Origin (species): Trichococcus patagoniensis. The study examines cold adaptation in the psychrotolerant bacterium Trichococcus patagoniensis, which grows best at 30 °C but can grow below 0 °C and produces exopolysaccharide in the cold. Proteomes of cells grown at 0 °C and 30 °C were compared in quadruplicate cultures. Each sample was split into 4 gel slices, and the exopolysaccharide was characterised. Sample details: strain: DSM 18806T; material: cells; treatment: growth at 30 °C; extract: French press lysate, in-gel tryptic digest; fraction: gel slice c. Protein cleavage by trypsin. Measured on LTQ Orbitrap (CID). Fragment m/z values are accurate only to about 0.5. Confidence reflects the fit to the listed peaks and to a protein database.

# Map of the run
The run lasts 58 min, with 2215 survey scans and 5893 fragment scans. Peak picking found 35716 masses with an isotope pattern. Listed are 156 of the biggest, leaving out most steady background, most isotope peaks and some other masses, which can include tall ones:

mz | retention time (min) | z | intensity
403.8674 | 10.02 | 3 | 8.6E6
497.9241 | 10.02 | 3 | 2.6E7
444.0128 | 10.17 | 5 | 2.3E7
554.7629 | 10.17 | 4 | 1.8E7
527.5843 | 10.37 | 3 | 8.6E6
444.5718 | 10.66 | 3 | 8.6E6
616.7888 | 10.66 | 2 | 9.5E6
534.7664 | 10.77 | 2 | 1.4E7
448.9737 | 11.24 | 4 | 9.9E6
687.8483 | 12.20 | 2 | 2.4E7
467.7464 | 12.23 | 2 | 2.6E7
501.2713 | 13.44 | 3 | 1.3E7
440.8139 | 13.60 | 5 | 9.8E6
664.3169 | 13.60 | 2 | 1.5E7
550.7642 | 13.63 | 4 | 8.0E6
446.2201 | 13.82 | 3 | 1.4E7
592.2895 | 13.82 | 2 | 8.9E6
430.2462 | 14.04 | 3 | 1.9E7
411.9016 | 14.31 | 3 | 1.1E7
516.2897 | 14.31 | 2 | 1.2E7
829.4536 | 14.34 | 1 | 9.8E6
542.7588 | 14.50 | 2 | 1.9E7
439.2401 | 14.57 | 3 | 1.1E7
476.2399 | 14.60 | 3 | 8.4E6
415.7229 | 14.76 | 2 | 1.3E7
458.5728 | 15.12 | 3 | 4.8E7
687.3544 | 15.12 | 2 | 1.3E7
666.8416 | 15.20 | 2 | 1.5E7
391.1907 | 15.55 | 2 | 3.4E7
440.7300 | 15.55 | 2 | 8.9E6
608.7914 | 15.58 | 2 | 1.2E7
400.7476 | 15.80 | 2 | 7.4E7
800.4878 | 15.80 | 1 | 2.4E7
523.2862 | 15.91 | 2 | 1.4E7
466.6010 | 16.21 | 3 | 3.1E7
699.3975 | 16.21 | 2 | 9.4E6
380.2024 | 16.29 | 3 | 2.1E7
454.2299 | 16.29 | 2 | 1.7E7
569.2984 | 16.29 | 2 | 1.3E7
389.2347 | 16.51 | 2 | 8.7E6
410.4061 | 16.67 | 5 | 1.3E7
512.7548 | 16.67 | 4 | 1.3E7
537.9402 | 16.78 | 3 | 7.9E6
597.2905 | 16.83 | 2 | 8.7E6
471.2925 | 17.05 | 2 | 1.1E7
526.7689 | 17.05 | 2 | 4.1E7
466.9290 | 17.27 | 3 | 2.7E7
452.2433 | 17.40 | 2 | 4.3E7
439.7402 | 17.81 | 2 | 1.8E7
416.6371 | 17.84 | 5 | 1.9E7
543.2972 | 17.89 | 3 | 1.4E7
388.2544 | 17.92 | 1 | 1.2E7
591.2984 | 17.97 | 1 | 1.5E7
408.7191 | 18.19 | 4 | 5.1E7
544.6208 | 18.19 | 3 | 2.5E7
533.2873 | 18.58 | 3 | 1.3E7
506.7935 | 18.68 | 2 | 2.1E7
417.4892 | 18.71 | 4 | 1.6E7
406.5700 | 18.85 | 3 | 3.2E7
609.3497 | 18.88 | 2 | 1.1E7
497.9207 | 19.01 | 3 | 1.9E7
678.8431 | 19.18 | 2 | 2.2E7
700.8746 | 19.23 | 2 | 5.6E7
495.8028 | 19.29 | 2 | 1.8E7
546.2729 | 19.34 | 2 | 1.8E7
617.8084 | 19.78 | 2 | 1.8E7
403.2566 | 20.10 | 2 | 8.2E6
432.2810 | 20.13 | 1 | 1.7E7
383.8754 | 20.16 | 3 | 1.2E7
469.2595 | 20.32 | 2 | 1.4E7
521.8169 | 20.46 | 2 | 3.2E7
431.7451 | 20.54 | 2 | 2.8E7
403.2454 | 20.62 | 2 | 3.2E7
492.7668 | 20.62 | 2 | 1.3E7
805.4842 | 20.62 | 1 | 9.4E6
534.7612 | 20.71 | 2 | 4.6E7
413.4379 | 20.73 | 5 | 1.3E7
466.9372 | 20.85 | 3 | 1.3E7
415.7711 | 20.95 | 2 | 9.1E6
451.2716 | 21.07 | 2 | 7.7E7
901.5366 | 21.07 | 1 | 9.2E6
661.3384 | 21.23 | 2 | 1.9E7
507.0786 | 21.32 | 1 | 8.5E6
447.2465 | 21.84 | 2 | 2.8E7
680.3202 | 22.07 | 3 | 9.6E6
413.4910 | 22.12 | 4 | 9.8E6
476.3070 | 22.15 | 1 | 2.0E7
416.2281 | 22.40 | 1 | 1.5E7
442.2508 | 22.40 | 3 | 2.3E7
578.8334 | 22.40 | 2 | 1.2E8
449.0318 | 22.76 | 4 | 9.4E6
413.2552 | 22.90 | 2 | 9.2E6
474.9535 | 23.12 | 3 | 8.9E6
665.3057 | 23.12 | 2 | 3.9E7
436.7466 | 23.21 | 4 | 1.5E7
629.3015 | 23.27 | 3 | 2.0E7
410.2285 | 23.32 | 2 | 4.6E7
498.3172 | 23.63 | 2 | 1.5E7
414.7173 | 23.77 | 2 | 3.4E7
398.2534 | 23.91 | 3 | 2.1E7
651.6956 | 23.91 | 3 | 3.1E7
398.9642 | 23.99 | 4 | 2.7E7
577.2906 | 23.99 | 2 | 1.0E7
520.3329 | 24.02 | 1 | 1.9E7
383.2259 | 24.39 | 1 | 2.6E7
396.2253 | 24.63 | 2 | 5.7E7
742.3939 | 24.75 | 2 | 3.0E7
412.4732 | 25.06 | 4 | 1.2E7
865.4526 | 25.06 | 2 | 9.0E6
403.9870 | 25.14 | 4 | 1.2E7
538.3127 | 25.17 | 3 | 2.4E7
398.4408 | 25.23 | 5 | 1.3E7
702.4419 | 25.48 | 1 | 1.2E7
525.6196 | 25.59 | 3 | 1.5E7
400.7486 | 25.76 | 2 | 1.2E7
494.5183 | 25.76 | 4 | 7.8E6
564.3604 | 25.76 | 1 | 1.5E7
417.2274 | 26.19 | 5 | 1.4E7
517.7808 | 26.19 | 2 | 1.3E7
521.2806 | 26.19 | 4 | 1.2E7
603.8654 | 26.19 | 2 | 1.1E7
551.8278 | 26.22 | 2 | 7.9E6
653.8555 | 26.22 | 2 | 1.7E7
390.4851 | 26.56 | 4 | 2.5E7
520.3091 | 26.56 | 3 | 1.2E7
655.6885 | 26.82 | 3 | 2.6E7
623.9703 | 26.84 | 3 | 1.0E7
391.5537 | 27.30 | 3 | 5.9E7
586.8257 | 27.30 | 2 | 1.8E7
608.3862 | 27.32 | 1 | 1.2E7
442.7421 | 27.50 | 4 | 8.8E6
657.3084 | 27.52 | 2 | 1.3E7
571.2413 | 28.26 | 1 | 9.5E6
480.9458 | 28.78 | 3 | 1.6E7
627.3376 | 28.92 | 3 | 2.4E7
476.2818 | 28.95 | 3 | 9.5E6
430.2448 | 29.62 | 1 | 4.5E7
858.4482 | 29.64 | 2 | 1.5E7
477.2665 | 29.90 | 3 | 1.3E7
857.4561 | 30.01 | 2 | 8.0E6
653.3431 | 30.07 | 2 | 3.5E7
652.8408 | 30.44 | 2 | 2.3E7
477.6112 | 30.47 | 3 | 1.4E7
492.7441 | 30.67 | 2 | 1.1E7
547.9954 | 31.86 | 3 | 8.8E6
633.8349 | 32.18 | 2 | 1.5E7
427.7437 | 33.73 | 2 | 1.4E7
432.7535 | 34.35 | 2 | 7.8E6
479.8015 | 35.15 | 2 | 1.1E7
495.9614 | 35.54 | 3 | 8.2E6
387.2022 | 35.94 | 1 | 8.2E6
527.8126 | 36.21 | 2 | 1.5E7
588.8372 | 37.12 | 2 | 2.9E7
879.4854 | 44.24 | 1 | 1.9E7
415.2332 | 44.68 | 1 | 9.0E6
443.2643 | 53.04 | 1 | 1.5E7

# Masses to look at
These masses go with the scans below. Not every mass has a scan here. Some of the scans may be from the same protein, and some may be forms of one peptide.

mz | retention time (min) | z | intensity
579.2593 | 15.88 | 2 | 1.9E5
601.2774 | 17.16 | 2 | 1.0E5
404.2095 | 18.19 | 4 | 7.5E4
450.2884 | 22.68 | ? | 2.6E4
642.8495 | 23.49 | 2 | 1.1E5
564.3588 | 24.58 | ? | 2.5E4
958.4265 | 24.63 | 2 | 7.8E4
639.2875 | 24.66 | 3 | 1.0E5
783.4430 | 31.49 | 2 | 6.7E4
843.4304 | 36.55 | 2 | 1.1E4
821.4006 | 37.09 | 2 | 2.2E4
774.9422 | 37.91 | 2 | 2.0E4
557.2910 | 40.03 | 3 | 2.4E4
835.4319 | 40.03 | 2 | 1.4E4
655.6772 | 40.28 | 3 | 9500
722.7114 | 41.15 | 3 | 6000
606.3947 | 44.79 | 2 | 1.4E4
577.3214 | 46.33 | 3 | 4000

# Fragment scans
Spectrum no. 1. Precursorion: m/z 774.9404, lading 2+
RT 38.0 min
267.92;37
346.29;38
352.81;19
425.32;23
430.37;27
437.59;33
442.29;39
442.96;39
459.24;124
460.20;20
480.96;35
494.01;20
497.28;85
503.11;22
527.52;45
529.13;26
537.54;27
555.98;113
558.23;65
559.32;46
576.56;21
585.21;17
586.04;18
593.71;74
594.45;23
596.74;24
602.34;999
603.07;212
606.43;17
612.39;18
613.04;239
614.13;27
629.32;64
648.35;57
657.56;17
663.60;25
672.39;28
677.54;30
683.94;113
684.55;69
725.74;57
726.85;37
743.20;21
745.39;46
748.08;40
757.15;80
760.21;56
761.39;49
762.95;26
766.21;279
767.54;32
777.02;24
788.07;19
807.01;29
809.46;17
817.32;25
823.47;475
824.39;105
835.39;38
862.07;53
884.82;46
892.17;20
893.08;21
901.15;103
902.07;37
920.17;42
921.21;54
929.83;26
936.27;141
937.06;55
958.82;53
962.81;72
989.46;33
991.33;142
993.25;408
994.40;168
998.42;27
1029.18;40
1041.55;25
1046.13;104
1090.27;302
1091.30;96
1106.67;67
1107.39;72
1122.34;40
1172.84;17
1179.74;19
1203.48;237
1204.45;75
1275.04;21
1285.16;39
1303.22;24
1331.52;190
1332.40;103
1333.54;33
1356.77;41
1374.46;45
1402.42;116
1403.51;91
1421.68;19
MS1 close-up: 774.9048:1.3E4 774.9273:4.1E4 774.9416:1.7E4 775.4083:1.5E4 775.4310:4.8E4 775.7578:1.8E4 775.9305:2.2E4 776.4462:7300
Putative peptide: (pyro)-QAYPLGLGHAVLQAK (high)
Source protein: UTP--glucose-1-phosphate uridylyltransferase (C8U37_10254, A0A2T5IQ49)
Annotation:
y4	459.24
y5	558.23
y6	629.32
y8	823.47
y9	936.27
y10	993.25
y10(2+)	497.28
y13(2+)	683.94
b4	442.96
b5	555.98
b6	613.04
b9	920.17
b10	991.33
b11	1090.27
b13	1331.52
b14	1402.42
y12(2+) or b12(2+)	602.34
y12 or b12	1203.48
y4 isotope	460.20
b6 isotope	614.13
y8 isotope	824.39
y10 isotope	994.40
b11 isotope	1091.30
b13 isotope	1332.40
b14 isotope	1403.51

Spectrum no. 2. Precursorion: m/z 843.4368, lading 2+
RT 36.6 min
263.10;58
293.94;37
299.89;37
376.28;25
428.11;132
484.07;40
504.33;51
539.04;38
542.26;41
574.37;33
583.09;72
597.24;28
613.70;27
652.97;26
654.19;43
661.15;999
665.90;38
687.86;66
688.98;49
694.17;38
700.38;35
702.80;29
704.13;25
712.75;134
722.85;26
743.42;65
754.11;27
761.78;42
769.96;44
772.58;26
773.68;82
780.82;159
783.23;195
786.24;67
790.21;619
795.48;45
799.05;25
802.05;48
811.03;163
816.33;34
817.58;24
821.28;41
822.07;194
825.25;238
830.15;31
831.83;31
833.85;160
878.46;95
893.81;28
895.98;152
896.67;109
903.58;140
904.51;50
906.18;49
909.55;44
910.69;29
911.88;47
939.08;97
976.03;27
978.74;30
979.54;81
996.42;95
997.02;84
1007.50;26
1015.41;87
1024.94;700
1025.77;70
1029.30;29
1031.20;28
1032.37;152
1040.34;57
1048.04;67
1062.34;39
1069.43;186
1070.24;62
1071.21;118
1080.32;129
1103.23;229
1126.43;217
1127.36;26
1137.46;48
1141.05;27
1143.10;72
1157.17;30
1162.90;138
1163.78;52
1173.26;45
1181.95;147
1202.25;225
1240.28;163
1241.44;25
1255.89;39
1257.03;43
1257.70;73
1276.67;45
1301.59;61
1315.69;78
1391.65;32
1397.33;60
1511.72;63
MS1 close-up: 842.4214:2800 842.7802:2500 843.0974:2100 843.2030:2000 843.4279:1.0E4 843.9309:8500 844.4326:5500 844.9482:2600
Putative peptide: LADAIVAELEPM(ox)QNR (very high)
Source protein: Tryptophan--tRNA ligase (trpS, A0A2T5IQZ5)
Annotation:
y5	661.15
y6	790.21
y8	1032.37
y9	1103.23
y10	1202.25
b3	299.89
b5	484.07
b6	583.09
b7	654.19
b8	783.23
b14	1511.72
y8-17	1015.41
b9-18	878.46
b10-18	1007.50

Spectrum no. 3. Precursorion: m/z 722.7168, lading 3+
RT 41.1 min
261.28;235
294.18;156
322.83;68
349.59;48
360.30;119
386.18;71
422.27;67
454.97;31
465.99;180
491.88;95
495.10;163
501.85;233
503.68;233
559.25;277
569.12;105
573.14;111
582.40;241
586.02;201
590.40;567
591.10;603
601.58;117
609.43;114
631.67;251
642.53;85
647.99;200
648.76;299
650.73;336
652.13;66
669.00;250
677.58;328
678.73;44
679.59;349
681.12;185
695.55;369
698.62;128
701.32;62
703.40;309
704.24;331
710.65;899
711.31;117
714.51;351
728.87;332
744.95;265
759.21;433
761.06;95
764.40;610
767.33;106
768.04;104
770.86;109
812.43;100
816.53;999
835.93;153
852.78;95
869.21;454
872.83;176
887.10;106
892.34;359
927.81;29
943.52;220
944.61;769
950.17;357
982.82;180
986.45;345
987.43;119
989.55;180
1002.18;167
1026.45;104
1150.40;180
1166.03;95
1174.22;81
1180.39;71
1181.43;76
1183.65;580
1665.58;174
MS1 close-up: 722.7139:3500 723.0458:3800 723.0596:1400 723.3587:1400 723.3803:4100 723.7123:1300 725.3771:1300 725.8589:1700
Putative peptide: IFSGVQPSGIPTIGNYIGAM(ox)K (very high)
Source protein: Tryptophan--tRNA ligase (trpS, A0A2T5IQZ5)
Annotation:
y2	294.18
y4	422.27
y6(2+)	349.59
y7	812.43
y8	869.21
y9(2+)	491.88
y11	1180.39
y11(2+)	591.10
y15(2+)	768.04
b2	261.28
b10	986.45
b14(2+)	677.58
b7-18	711.31
b14-18(2+)	669.00
b18-18(2+)	892.34
b19-18(2+)	927.81
a7	701.32
b16(2+) or b8	816.53
b10 isotope	987.43

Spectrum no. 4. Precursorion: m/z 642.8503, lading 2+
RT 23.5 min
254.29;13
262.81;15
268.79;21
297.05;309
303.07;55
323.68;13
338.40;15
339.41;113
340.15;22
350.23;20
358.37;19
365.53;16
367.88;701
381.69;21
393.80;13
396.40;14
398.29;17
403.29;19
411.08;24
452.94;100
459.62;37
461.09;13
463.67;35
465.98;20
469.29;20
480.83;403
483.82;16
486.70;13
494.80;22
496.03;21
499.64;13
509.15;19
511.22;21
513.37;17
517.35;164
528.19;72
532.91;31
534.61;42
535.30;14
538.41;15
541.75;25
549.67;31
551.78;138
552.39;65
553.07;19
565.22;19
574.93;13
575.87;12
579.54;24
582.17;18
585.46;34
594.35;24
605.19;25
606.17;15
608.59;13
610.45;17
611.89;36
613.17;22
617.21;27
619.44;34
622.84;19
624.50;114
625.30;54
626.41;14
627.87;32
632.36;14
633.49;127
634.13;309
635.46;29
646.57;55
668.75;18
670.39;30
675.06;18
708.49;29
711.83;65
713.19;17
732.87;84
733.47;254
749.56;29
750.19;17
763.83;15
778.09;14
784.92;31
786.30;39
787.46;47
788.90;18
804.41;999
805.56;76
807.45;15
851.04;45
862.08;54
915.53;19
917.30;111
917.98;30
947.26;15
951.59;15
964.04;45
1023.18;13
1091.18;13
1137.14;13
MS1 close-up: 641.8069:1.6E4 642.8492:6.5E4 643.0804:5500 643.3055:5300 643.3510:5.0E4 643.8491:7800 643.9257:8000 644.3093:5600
Putative peptide: (pyro)-QANAIASETLKR (very high)
Source protein: Tryptophan--tRNA ligase (trpS, A0A2T5IQZ5)
Annotation:
y2	303.07
y4	517.35
y6	733.47
y7	804.41
y8	917.30
y9(2+)	494.80
y10(2+)	551.78
b3	297.05
y7-18	786.30
y7-17	787.46
b4-18	350.23
a4	340.15
precursor-18(2+)	634.13
y7 isotope	805.56

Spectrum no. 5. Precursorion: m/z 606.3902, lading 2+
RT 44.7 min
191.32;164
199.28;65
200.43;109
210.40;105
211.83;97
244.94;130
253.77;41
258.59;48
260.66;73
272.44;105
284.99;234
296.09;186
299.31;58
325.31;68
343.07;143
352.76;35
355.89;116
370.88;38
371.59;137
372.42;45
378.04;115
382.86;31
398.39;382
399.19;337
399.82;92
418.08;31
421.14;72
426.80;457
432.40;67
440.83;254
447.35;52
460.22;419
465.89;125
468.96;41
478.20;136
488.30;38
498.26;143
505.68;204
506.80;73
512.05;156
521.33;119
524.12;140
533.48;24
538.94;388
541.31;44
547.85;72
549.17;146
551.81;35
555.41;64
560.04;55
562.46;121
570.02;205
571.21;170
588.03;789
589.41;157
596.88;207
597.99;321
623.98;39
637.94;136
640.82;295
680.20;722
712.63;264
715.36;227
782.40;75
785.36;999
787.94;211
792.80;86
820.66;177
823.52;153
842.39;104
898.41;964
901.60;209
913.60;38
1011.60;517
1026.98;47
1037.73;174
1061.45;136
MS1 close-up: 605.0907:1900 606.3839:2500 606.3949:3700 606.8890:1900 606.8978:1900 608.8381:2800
Putative peptide: SIIIPVSLTLR (moderate)
Source protein: LacI family transcriptional regulator (C8U37_11643, A0A2T5IFX1), if the peptide is right
Annotation:
y5	589.41
y7	785.36
y8	898.41
y9	1011.60
b5	524.12
b8	823.52
b10	1037.73
b3-18	296.09

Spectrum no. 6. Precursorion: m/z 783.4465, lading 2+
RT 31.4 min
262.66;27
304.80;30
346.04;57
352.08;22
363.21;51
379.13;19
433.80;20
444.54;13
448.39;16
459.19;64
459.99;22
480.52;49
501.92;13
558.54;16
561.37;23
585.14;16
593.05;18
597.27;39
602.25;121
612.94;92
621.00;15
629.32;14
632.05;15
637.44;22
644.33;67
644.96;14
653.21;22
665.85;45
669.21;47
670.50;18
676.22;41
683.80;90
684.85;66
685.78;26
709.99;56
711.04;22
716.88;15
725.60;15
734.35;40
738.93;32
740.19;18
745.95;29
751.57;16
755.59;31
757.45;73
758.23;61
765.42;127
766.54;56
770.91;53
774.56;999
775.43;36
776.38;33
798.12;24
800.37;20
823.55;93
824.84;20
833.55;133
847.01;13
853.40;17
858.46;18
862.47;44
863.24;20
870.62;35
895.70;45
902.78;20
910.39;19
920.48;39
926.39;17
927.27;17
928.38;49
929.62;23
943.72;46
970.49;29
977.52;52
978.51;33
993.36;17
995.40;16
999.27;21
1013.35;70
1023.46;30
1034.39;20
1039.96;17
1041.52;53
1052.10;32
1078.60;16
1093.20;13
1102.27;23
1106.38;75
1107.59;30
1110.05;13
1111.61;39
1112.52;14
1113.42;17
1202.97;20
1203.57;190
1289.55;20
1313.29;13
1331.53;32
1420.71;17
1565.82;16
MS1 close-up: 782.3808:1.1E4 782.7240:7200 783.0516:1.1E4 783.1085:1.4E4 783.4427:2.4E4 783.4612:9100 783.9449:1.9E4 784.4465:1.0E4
Compared with scan 1, the neutral mass is about 17.01 Da heavier. Shared peaks include that scan's y4, y8 and y13(2+).
Putative peptide: QAYPLGLGHAVLQAK (very high)
Source protein: UTP--glucose-1-phosphate uridylyltransferase (C8U37_10254, A0A2T5IQ49)
Annotation:
y4	459.19
y8	823.55
y13(2+)	683.80
b3	363.21
b6-17	612.94
b9-17	920.48
b13-17	1331.53
a6 or y12(2+)	602.25
y12 or b12-17	1203.57
precursor-18(2+)	774.56

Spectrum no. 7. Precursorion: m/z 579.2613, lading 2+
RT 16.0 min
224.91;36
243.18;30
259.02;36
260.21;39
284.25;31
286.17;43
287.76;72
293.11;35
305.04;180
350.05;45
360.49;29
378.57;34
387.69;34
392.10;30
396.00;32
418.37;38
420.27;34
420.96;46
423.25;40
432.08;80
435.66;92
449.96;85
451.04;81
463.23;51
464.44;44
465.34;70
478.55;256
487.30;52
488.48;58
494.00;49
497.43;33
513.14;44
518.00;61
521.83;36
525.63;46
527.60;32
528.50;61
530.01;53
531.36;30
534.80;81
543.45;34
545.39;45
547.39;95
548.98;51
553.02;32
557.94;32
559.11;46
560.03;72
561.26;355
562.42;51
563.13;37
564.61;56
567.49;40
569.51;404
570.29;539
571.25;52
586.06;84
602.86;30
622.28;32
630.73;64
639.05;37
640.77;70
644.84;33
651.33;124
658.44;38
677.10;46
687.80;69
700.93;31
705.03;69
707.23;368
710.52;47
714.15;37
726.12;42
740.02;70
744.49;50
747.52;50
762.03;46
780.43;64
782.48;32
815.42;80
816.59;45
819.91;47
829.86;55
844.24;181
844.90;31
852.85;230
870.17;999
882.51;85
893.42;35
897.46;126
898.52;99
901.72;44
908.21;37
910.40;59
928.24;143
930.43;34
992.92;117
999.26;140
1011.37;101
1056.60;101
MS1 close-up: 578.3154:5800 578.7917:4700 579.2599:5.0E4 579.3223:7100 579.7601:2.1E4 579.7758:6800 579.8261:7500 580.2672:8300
Putative peptide: TGEYEC(cam)IGTK (very high)
Source protein: Glycosyltransferase involved in cell wall biosynthesis (C8U37_102154, A0A2T5IQE8)
Annotation:
y3	305.04
y6	707.23
y7	870.17
y7(2+)	435.66
y8	999.26
b6	740.02
b9	1011.37
precursor-18(2+)	570.29

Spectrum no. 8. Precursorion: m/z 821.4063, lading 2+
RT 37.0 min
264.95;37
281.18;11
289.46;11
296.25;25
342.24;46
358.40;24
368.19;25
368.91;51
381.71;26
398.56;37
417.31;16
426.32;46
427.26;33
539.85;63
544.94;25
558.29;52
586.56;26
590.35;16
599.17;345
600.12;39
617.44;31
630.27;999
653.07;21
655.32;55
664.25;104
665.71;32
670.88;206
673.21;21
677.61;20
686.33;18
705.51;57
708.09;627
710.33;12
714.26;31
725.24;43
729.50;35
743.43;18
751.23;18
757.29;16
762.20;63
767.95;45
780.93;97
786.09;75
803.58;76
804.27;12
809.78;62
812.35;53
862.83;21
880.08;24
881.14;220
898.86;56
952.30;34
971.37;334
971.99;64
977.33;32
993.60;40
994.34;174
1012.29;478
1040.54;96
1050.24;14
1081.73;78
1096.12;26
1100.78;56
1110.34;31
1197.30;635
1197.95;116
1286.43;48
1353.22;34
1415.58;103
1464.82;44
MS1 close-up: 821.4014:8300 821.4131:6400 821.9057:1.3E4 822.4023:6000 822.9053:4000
Putative peptide: ILSMPEPMIPEDGGR (very high)
Source protein: Tryptophan--tRNA ligase (trpS, A0A2T5IQZ5)
Annotation:
y6	630.27
y9	971.37
y11	1197.30
y11(2+)	599.17
y13	1415.58
y13(2+)	708.09
b9	1012.29
y7-18	725.24
b3-18	296.25
b8-18	881.14
b9-18	994.34
precursor-18(2+)	812.35

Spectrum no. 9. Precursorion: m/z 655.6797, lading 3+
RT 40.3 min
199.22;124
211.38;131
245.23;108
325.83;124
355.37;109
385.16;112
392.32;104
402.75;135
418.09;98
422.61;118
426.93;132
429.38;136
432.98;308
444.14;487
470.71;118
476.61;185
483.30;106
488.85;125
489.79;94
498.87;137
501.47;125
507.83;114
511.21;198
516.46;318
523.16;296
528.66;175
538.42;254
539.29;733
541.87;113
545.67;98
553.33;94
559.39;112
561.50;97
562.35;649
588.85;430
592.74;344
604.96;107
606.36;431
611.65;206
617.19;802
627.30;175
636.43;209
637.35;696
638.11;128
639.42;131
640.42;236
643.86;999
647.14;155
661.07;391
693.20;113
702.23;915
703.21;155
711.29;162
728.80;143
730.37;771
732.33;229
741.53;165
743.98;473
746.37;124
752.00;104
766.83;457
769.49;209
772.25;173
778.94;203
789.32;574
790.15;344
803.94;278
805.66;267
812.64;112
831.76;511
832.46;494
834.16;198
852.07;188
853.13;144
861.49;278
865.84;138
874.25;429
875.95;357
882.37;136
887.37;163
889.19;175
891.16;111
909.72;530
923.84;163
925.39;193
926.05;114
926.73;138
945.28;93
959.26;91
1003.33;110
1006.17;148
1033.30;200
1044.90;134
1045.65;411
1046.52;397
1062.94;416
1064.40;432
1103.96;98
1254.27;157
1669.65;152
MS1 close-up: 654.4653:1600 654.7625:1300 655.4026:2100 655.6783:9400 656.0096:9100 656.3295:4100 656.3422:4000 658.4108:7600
Putative peptide: VALFGC(cam)GVTTGLGAVENTAK (high)
Source protein: S-(hydroxymethyl)glutathione dehydrogenase (C8U37_10426, A0A2T5INK7)
Annotation:
y4	432.98
y5	562.35
y6	661.07
y7	732.33
y8	789.32
y10	959.26
b12(2+)	588.85
b13(2+)	617.19
b15(2+)	702.23
b16(2+)	766.83
b18(2+)	874.25
b19(2+)	909.72
y8-17	772.25
b9-18	887.37
b14-18(2+)	643.86
y8 isotope	790.15

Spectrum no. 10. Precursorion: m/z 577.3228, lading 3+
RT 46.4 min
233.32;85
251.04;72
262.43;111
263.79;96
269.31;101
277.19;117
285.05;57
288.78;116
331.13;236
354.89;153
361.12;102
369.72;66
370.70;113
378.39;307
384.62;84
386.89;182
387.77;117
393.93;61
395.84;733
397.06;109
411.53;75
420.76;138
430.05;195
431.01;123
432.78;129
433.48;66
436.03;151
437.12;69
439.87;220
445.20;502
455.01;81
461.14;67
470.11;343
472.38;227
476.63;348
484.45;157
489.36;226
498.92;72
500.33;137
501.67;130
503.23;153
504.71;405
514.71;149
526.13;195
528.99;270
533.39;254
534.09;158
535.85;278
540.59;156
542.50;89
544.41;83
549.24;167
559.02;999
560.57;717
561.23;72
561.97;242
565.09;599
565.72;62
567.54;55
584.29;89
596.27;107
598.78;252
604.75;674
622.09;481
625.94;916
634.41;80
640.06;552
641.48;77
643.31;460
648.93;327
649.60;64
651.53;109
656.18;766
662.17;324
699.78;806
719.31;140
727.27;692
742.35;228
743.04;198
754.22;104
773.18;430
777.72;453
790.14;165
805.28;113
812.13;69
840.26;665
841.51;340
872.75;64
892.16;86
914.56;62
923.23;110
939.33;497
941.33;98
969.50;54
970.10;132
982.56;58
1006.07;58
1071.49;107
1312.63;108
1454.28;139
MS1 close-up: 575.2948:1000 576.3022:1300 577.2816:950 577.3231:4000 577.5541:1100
Putative peptide: GKDELLALVQETTGVR isolated at M+1 (very high)
Source protein: UTP--glucose-1-phosphate uridylyltransferase (C8U37_10254, A0A2T5IQ49)
Annotation:
y3	331.13
y6	662.17
y7	790.14
y7(2+)	395.84
y8(2+)	445.20
y9(2+)	501.67
b4	430.05
b6	656.18
b7	727.27
b8	840.26
b8(2+)	420.76
b9	939.33
b9(2+)	470.11
b10(2+)	534.09
b11(2+)	598.78
b13(2+)	699.78
b15(2+)	777.72
y7-17	773.18
b5-17	526.13
b8-18(2+)	411.53
b9-18(2+)	461.14
b14-18(2+)	719.31

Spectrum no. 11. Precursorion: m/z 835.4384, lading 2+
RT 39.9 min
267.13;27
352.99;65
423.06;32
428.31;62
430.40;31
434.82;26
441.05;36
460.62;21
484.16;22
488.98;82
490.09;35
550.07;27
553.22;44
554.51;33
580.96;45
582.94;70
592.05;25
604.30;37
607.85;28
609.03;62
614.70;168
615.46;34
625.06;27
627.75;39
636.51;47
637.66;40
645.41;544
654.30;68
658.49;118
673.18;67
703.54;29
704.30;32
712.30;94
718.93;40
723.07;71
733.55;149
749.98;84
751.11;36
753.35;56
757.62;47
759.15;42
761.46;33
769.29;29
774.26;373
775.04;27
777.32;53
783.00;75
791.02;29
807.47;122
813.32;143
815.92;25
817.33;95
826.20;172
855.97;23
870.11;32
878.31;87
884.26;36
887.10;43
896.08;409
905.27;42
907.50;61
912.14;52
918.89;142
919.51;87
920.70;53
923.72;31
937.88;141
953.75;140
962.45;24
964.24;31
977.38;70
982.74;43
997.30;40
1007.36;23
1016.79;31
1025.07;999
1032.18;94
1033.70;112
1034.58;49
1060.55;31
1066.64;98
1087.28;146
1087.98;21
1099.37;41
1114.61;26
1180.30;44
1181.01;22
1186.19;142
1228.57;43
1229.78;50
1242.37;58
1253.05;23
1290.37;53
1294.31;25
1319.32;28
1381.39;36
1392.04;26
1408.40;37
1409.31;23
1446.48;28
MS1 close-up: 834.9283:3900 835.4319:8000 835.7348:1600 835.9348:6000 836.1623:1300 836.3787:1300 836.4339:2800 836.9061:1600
Against scan 2, the neutral mass is about 16.00 Da lighter. Shared peaks include that scan's b6 and b8. Shifted by that mass: scan 2's y5 to 645.41, y6 to 774.26, y9 to 1087.28, y10 to 1186.19.
Putative peptide: LADAIVAELEPMQNR (very high)
Source protein: Tryptophan--tRNA ligase (trpS, A0A2T5IQZ5)
Annotation:
y5	645.41
y6	774.26
y7	887.10
y9	1087.28
y10	1186.19
b6	582.94
b8	783.00
b9	896.08
b10	1025.07
b13	1381.39
y7-17	870.11
b9-18	878.31
precursor-18(2+)	826.20

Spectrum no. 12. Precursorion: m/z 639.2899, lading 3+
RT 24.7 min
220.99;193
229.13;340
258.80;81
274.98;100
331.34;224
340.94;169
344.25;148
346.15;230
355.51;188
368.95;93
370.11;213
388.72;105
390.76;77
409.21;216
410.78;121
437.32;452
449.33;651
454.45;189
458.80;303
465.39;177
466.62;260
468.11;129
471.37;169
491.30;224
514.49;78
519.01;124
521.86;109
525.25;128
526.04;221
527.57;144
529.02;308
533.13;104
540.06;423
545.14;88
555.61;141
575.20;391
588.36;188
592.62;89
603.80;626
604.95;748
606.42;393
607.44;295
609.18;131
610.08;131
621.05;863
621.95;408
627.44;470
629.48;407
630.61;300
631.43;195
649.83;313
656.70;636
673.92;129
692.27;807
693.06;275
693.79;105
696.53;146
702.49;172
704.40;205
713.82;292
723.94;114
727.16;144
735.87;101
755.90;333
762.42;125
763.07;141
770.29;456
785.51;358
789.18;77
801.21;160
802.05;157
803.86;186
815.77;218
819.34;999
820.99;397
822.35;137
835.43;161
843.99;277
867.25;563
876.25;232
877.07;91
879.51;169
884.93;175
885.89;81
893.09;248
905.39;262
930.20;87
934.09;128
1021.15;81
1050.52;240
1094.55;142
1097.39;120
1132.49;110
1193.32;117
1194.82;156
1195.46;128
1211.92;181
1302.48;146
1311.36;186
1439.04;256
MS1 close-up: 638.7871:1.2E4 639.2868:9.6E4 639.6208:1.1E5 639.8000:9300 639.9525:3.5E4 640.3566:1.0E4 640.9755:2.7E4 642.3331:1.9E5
Putative peptide: IDGADGYANGYDVQMAQK (very high)
Source protein: Amino acid ABC transporter substrate-binding protein (PAAT family) (C8U37_101212, A0A2T5IRC8)
Annotation:
y2	274.98
y3	346.15
y6	704.40
y7	819.34
y15(2+)	815.77
b2	229.13
b6	529.02
b7	692.27
b11	1097.39
b13	1311.36
b13(2+)	656.70
b10-18(2+)	458.80

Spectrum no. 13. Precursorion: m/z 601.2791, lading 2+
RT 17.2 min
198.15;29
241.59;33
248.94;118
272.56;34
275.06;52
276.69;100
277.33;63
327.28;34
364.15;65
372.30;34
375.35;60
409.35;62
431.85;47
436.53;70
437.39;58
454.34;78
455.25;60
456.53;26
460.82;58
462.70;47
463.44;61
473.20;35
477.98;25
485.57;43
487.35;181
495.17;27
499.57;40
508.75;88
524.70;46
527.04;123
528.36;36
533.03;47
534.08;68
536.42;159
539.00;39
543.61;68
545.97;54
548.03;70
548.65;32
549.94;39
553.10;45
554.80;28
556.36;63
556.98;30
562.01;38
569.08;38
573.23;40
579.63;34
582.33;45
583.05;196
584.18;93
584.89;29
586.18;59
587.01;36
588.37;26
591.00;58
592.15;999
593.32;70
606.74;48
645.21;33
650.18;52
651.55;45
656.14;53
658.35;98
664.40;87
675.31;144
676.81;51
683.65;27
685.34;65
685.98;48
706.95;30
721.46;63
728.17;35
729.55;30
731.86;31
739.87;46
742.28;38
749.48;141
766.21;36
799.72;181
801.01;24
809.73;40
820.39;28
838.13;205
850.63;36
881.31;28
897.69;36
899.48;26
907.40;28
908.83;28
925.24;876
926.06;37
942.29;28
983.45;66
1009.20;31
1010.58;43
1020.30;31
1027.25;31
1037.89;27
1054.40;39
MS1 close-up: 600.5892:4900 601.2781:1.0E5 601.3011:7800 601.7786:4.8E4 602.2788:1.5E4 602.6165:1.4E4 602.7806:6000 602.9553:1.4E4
Putative peptide: YLSYENQER (very high)
Source protein: Glycosyltransferase involved in cell wall biosynthesis (C8U37_102154, A0A2T5IQE8)
Annotation:
y5	675.31
y6	838.13
y7	925.24
b3	364.15
b4	527.04
b5	656.14
b8	1027.25
y8-18	1020.30
b7-17	881.31
a2	248.94
precursor-18(2+)	592.15
y7 isotope	926.06

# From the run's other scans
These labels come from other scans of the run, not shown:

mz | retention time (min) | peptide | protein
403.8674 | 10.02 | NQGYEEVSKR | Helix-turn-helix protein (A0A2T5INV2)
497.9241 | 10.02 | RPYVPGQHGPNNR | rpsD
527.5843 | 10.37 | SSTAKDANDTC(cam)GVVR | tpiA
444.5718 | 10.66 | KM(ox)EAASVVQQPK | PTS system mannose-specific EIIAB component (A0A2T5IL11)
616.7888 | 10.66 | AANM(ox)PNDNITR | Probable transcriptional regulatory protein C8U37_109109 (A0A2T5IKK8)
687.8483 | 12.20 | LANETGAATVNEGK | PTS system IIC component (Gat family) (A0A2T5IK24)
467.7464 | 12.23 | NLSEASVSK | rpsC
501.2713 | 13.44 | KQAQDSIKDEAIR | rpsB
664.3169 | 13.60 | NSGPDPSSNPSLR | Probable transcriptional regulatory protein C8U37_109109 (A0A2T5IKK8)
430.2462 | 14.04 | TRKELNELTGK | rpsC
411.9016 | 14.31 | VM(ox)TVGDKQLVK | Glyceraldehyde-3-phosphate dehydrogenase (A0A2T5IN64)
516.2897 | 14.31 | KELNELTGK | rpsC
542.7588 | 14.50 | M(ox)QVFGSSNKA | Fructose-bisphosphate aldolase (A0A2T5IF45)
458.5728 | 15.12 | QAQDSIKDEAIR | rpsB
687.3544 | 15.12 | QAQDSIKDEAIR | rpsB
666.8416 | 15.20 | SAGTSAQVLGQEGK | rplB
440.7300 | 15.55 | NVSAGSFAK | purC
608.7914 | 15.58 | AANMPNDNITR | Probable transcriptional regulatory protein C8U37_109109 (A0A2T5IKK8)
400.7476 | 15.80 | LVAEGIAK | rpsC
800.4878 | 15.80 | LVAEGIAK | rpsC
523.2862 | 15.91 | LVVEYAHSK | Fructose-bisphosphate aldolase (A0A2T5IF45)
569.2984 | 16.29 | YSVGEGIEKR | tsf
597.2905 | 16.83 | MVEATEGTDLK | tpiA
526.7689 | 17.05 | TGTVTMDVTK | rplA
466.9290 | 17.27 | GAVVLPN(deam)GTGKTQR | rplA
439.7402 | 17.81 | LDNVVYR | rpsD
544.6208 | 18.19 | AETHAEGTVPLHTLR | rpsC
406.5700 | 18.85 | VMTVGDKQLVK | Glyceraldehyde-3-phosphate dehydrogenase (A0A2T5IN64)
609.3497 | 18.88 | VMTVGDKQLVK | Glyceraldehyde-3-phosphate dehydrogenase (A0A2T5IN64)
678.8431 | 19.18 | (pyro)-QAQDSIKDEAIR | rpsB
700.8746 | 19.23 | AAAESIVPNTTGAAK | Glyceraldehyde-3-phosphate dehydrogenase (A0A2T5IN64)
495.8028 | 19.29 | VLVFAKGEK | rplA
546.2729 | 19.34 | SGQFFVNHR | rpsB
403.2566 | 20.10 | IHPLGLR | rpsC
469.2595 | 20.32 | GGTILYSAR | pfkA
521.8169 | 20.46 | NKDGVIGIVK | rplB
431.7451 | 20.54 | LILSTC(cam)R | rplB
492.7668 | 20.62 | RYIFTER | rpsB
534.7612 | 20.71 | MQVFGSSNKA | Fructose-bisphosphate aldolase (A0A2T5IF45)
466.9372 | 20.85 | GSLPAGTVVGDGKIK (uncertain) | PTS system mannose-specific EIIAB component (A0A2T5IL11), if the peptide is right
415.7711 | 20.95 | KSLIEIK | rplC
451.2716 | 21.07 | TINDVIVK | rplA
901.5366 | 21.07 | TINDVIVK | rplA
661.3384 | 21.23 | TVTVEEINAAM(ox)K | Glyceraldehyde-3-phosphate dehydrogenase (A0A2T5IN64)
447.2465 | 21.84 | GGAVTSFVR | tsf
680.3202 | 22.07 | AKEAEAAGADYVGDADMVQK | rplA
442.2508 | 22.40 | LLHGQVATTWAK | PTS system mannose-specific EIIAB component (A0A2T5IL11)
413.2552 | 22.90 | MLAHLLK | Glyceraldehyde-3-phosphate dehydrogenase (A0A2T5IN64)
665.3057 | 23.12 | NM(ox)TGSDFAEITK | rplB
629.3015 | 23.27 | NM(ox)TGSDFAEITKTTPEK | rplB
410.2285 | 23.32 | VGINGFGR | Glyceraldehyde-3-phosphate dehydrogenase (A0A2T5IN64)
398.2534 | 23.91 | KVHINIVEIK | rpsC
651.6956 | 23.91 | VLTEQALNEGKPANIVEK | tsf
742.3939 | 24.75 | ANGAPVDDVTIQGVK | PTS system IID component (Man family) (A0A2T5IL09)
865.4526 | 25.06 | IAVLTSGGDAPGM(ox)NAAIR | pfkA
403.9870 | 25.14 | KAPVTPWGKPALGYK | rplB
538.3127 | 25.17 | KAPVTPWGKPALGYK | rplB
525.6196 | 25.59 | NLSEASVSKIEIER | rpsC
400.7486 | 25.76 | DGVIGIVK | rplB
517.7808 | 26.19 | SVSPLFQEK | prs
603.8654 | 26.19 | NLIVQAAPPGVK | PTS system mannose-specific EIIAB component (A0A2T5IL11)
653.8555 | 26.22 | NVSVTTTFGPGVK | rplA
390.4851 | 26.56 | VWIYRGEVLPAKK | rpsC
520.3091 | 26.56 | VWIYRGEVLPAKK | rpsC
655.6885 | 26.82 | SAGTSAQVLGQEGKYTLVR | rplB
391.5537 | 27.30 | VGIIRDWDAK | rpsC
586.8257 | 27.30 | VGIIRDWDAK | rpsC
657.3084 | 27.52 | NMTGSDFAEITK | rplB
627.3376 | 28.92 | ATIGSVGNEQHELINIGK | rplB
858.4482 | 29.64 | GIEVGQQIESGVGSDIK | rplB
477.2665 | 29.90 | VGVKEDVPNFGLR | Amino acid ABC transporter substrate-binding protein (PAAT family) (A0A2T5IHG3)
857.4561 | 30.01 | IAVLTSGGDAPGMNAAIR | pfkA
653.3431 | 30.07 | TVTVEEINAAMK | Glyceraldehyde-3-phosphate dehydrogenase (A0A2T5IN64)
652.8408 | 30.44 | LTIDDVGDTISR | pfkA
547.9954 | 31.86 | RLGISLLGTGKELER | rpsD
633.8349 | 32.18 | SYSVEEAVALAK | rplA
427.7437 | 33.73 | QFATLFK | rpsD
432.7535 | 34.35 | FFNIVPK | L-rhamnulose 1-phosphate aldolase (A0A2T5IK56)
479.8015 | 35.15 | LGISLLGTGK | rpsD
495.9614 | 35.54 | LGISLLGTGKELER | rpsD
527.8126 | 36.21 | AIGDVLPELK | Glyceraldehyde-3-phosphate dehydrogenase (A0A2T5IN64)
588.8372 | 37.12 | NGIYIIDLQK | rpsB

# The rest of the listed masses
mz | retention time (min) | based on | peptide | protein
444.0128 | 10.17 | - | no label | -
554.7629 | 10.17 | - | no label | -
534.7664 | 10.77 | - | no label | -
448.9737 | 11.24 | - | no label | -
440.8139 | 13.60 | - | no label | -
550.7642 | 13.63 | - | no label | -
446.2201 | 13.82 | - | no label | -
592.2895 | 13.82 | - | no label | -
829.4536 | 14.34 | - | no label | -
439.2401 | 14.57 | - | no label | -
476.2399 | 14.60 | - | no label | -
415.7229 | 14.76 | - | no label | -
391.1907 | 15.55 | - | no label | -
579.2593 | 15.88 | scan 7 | TGEYEC(cam)IGTK | Glycosyltransferase involved in cell wall biosynthesis (A0A2T5IQE8)
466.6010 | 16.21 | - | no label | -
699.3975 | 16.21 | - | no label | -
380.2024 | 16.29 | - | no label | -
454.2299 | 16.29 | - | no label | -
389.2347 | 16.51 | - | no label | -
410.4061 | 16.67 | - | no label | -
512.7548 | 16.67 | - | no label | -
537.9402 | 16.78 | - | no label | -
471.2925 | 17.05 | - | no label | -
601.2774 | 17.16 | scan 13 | YLSYENQER | Glycosyltransferase involved in cell wall biosynthesis (A0A2T5IQE8)
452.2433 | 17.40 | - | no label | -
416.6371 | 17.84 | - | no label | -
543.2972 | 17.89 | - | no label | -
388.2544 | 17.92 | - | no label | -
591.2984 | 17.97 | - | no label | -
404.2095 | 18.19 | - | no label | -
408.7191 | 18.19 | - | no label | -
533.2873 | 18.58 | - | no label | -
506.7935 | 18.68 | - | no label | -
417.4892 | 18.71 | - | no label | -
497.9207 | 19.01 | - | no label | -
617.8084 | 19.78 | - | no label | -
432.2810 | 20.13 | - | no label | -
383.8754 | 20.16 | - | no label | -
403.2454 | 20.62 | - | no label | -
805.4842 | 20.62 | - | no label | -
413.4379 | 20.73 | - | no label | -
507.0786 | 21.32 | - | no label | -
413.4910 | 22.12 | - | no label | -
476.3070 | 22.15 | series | likely a PEG-type polymer or detergent, in a series with steps of C2H4O | -
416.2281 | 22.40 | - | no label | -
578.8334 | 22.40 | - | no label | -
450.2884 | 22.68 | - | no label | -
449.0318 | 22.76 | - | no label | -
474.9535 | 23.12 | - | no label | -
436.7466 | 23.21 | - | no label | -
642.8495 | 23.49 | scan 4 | (pyro)-QANAIASETLKR | trpS
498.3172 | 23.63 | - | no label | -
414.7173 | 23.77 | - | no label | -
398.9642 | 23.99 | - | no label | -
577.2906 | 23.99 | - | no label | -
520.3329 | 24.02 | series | likely a PEG-type polymer or detergent, in a series with steps of C2H4O | -
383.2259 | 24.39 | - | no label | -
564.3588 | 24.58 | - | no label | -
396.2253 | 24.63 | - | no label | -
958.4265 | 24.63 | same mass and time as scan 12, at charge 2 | IDGADGYANGYDVQMAQK | Amino acid ABC transporter substrate-binding protein (PAAT family) (A0A2T5IRC8)
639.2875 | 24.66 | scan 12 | IDGADGYANGYDVQMAQK | Amino acid ABC transporter substrate-binding protein (PAAT family) (A0A2T5IRC8)
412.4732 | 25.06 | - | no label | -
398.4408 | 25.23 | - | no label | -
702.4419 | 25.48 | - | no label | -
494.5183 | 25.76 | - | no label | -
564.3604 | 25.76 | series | likely a PEG-type polymer or detergent, in a series with steps of C2H4O | -
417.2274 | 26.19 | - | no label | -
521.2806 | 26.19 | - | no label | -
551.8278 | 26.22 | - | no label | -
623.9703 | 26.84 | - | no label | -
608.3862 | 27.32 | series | likely a PEG-type polymer or detergent, in a series with steps of C2H4O | -
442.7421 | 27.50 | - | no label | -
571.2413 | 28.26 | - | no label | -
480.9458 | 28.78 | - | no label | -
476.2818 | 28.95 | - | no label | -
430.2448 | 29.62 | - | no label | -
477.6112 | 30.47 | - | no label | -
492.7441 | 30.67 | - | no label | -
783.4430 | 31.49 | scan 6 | QAYPLGLGHAVLQAK | UTP--glucose-1-phosphate uridylyltransferase (A0A2T5IQ49)
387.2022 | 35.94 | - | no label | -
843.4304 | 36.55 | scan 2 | LADAIVAELEPM(ox)QNR | trpS
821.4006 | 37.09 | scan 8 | ILSMPEPMIPEDGGR | trpS
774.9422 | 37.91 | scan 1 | (pyro)-QAYPLGLGHAVLQAK | UTP--glucose-1-phosphate uridylyltransferase (A0A2T5IQ49)
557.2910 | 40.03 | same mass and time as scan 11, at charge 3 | LADAIVAELEPMQNR | trpS
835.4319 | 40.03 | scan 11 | LADAIVAELEPMQNR | trpS
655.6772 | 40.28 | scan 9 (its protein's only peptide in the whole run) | VALFGC(cam)GVTTGLGAVENTAK | S-(hydroxymethyl)glutathione dehydrogenase (A0A2T5INK7) (rests on one peptide)
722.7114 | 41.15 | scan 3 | IFSGVQPSGIPTIGNYIGAM(ox)K | trpS
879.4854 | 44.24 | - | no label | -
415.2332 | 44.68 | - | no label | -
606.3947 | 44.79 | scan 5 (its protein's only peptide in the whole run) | SIIIPVSLTLR (uncertain) | LacI family transcriptional regulator (A0A2T5IFX1), if the peptide is right (rests on one peptide)
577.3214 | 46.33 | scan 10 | GKDELLALVQETTGVR isolated at M+1 | UTP--glucose-1-phosphate uridylyltransferase (A0A2T5IQ49)
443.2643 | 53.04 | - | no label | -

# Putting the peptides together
- Scans 1, 6 and 10: 2 peptides of UTP--glucose-1-phosphate uridylyltransferase (C8U37_10254, A0A2T5IQ49). These scans cover residues 82-97 and 103-117 of its 304 residues.
- Scans 2, 3, 4, 8 and 11: 4 peptides of Tryptophan--tRNA ligase (trpS, A0A2T5IQZ5). These scans cover residues 5-25, 172-186, 276-290 and 310-321 of its 330 residues.
- Scans 7 and 13: 2 peptides of Glycosyltransferase involved in cell wall biosynthesis (C8U37_102154, A0A2T5IQE8). These scans cover residues 115-124 and 195-203 of its 324 residues.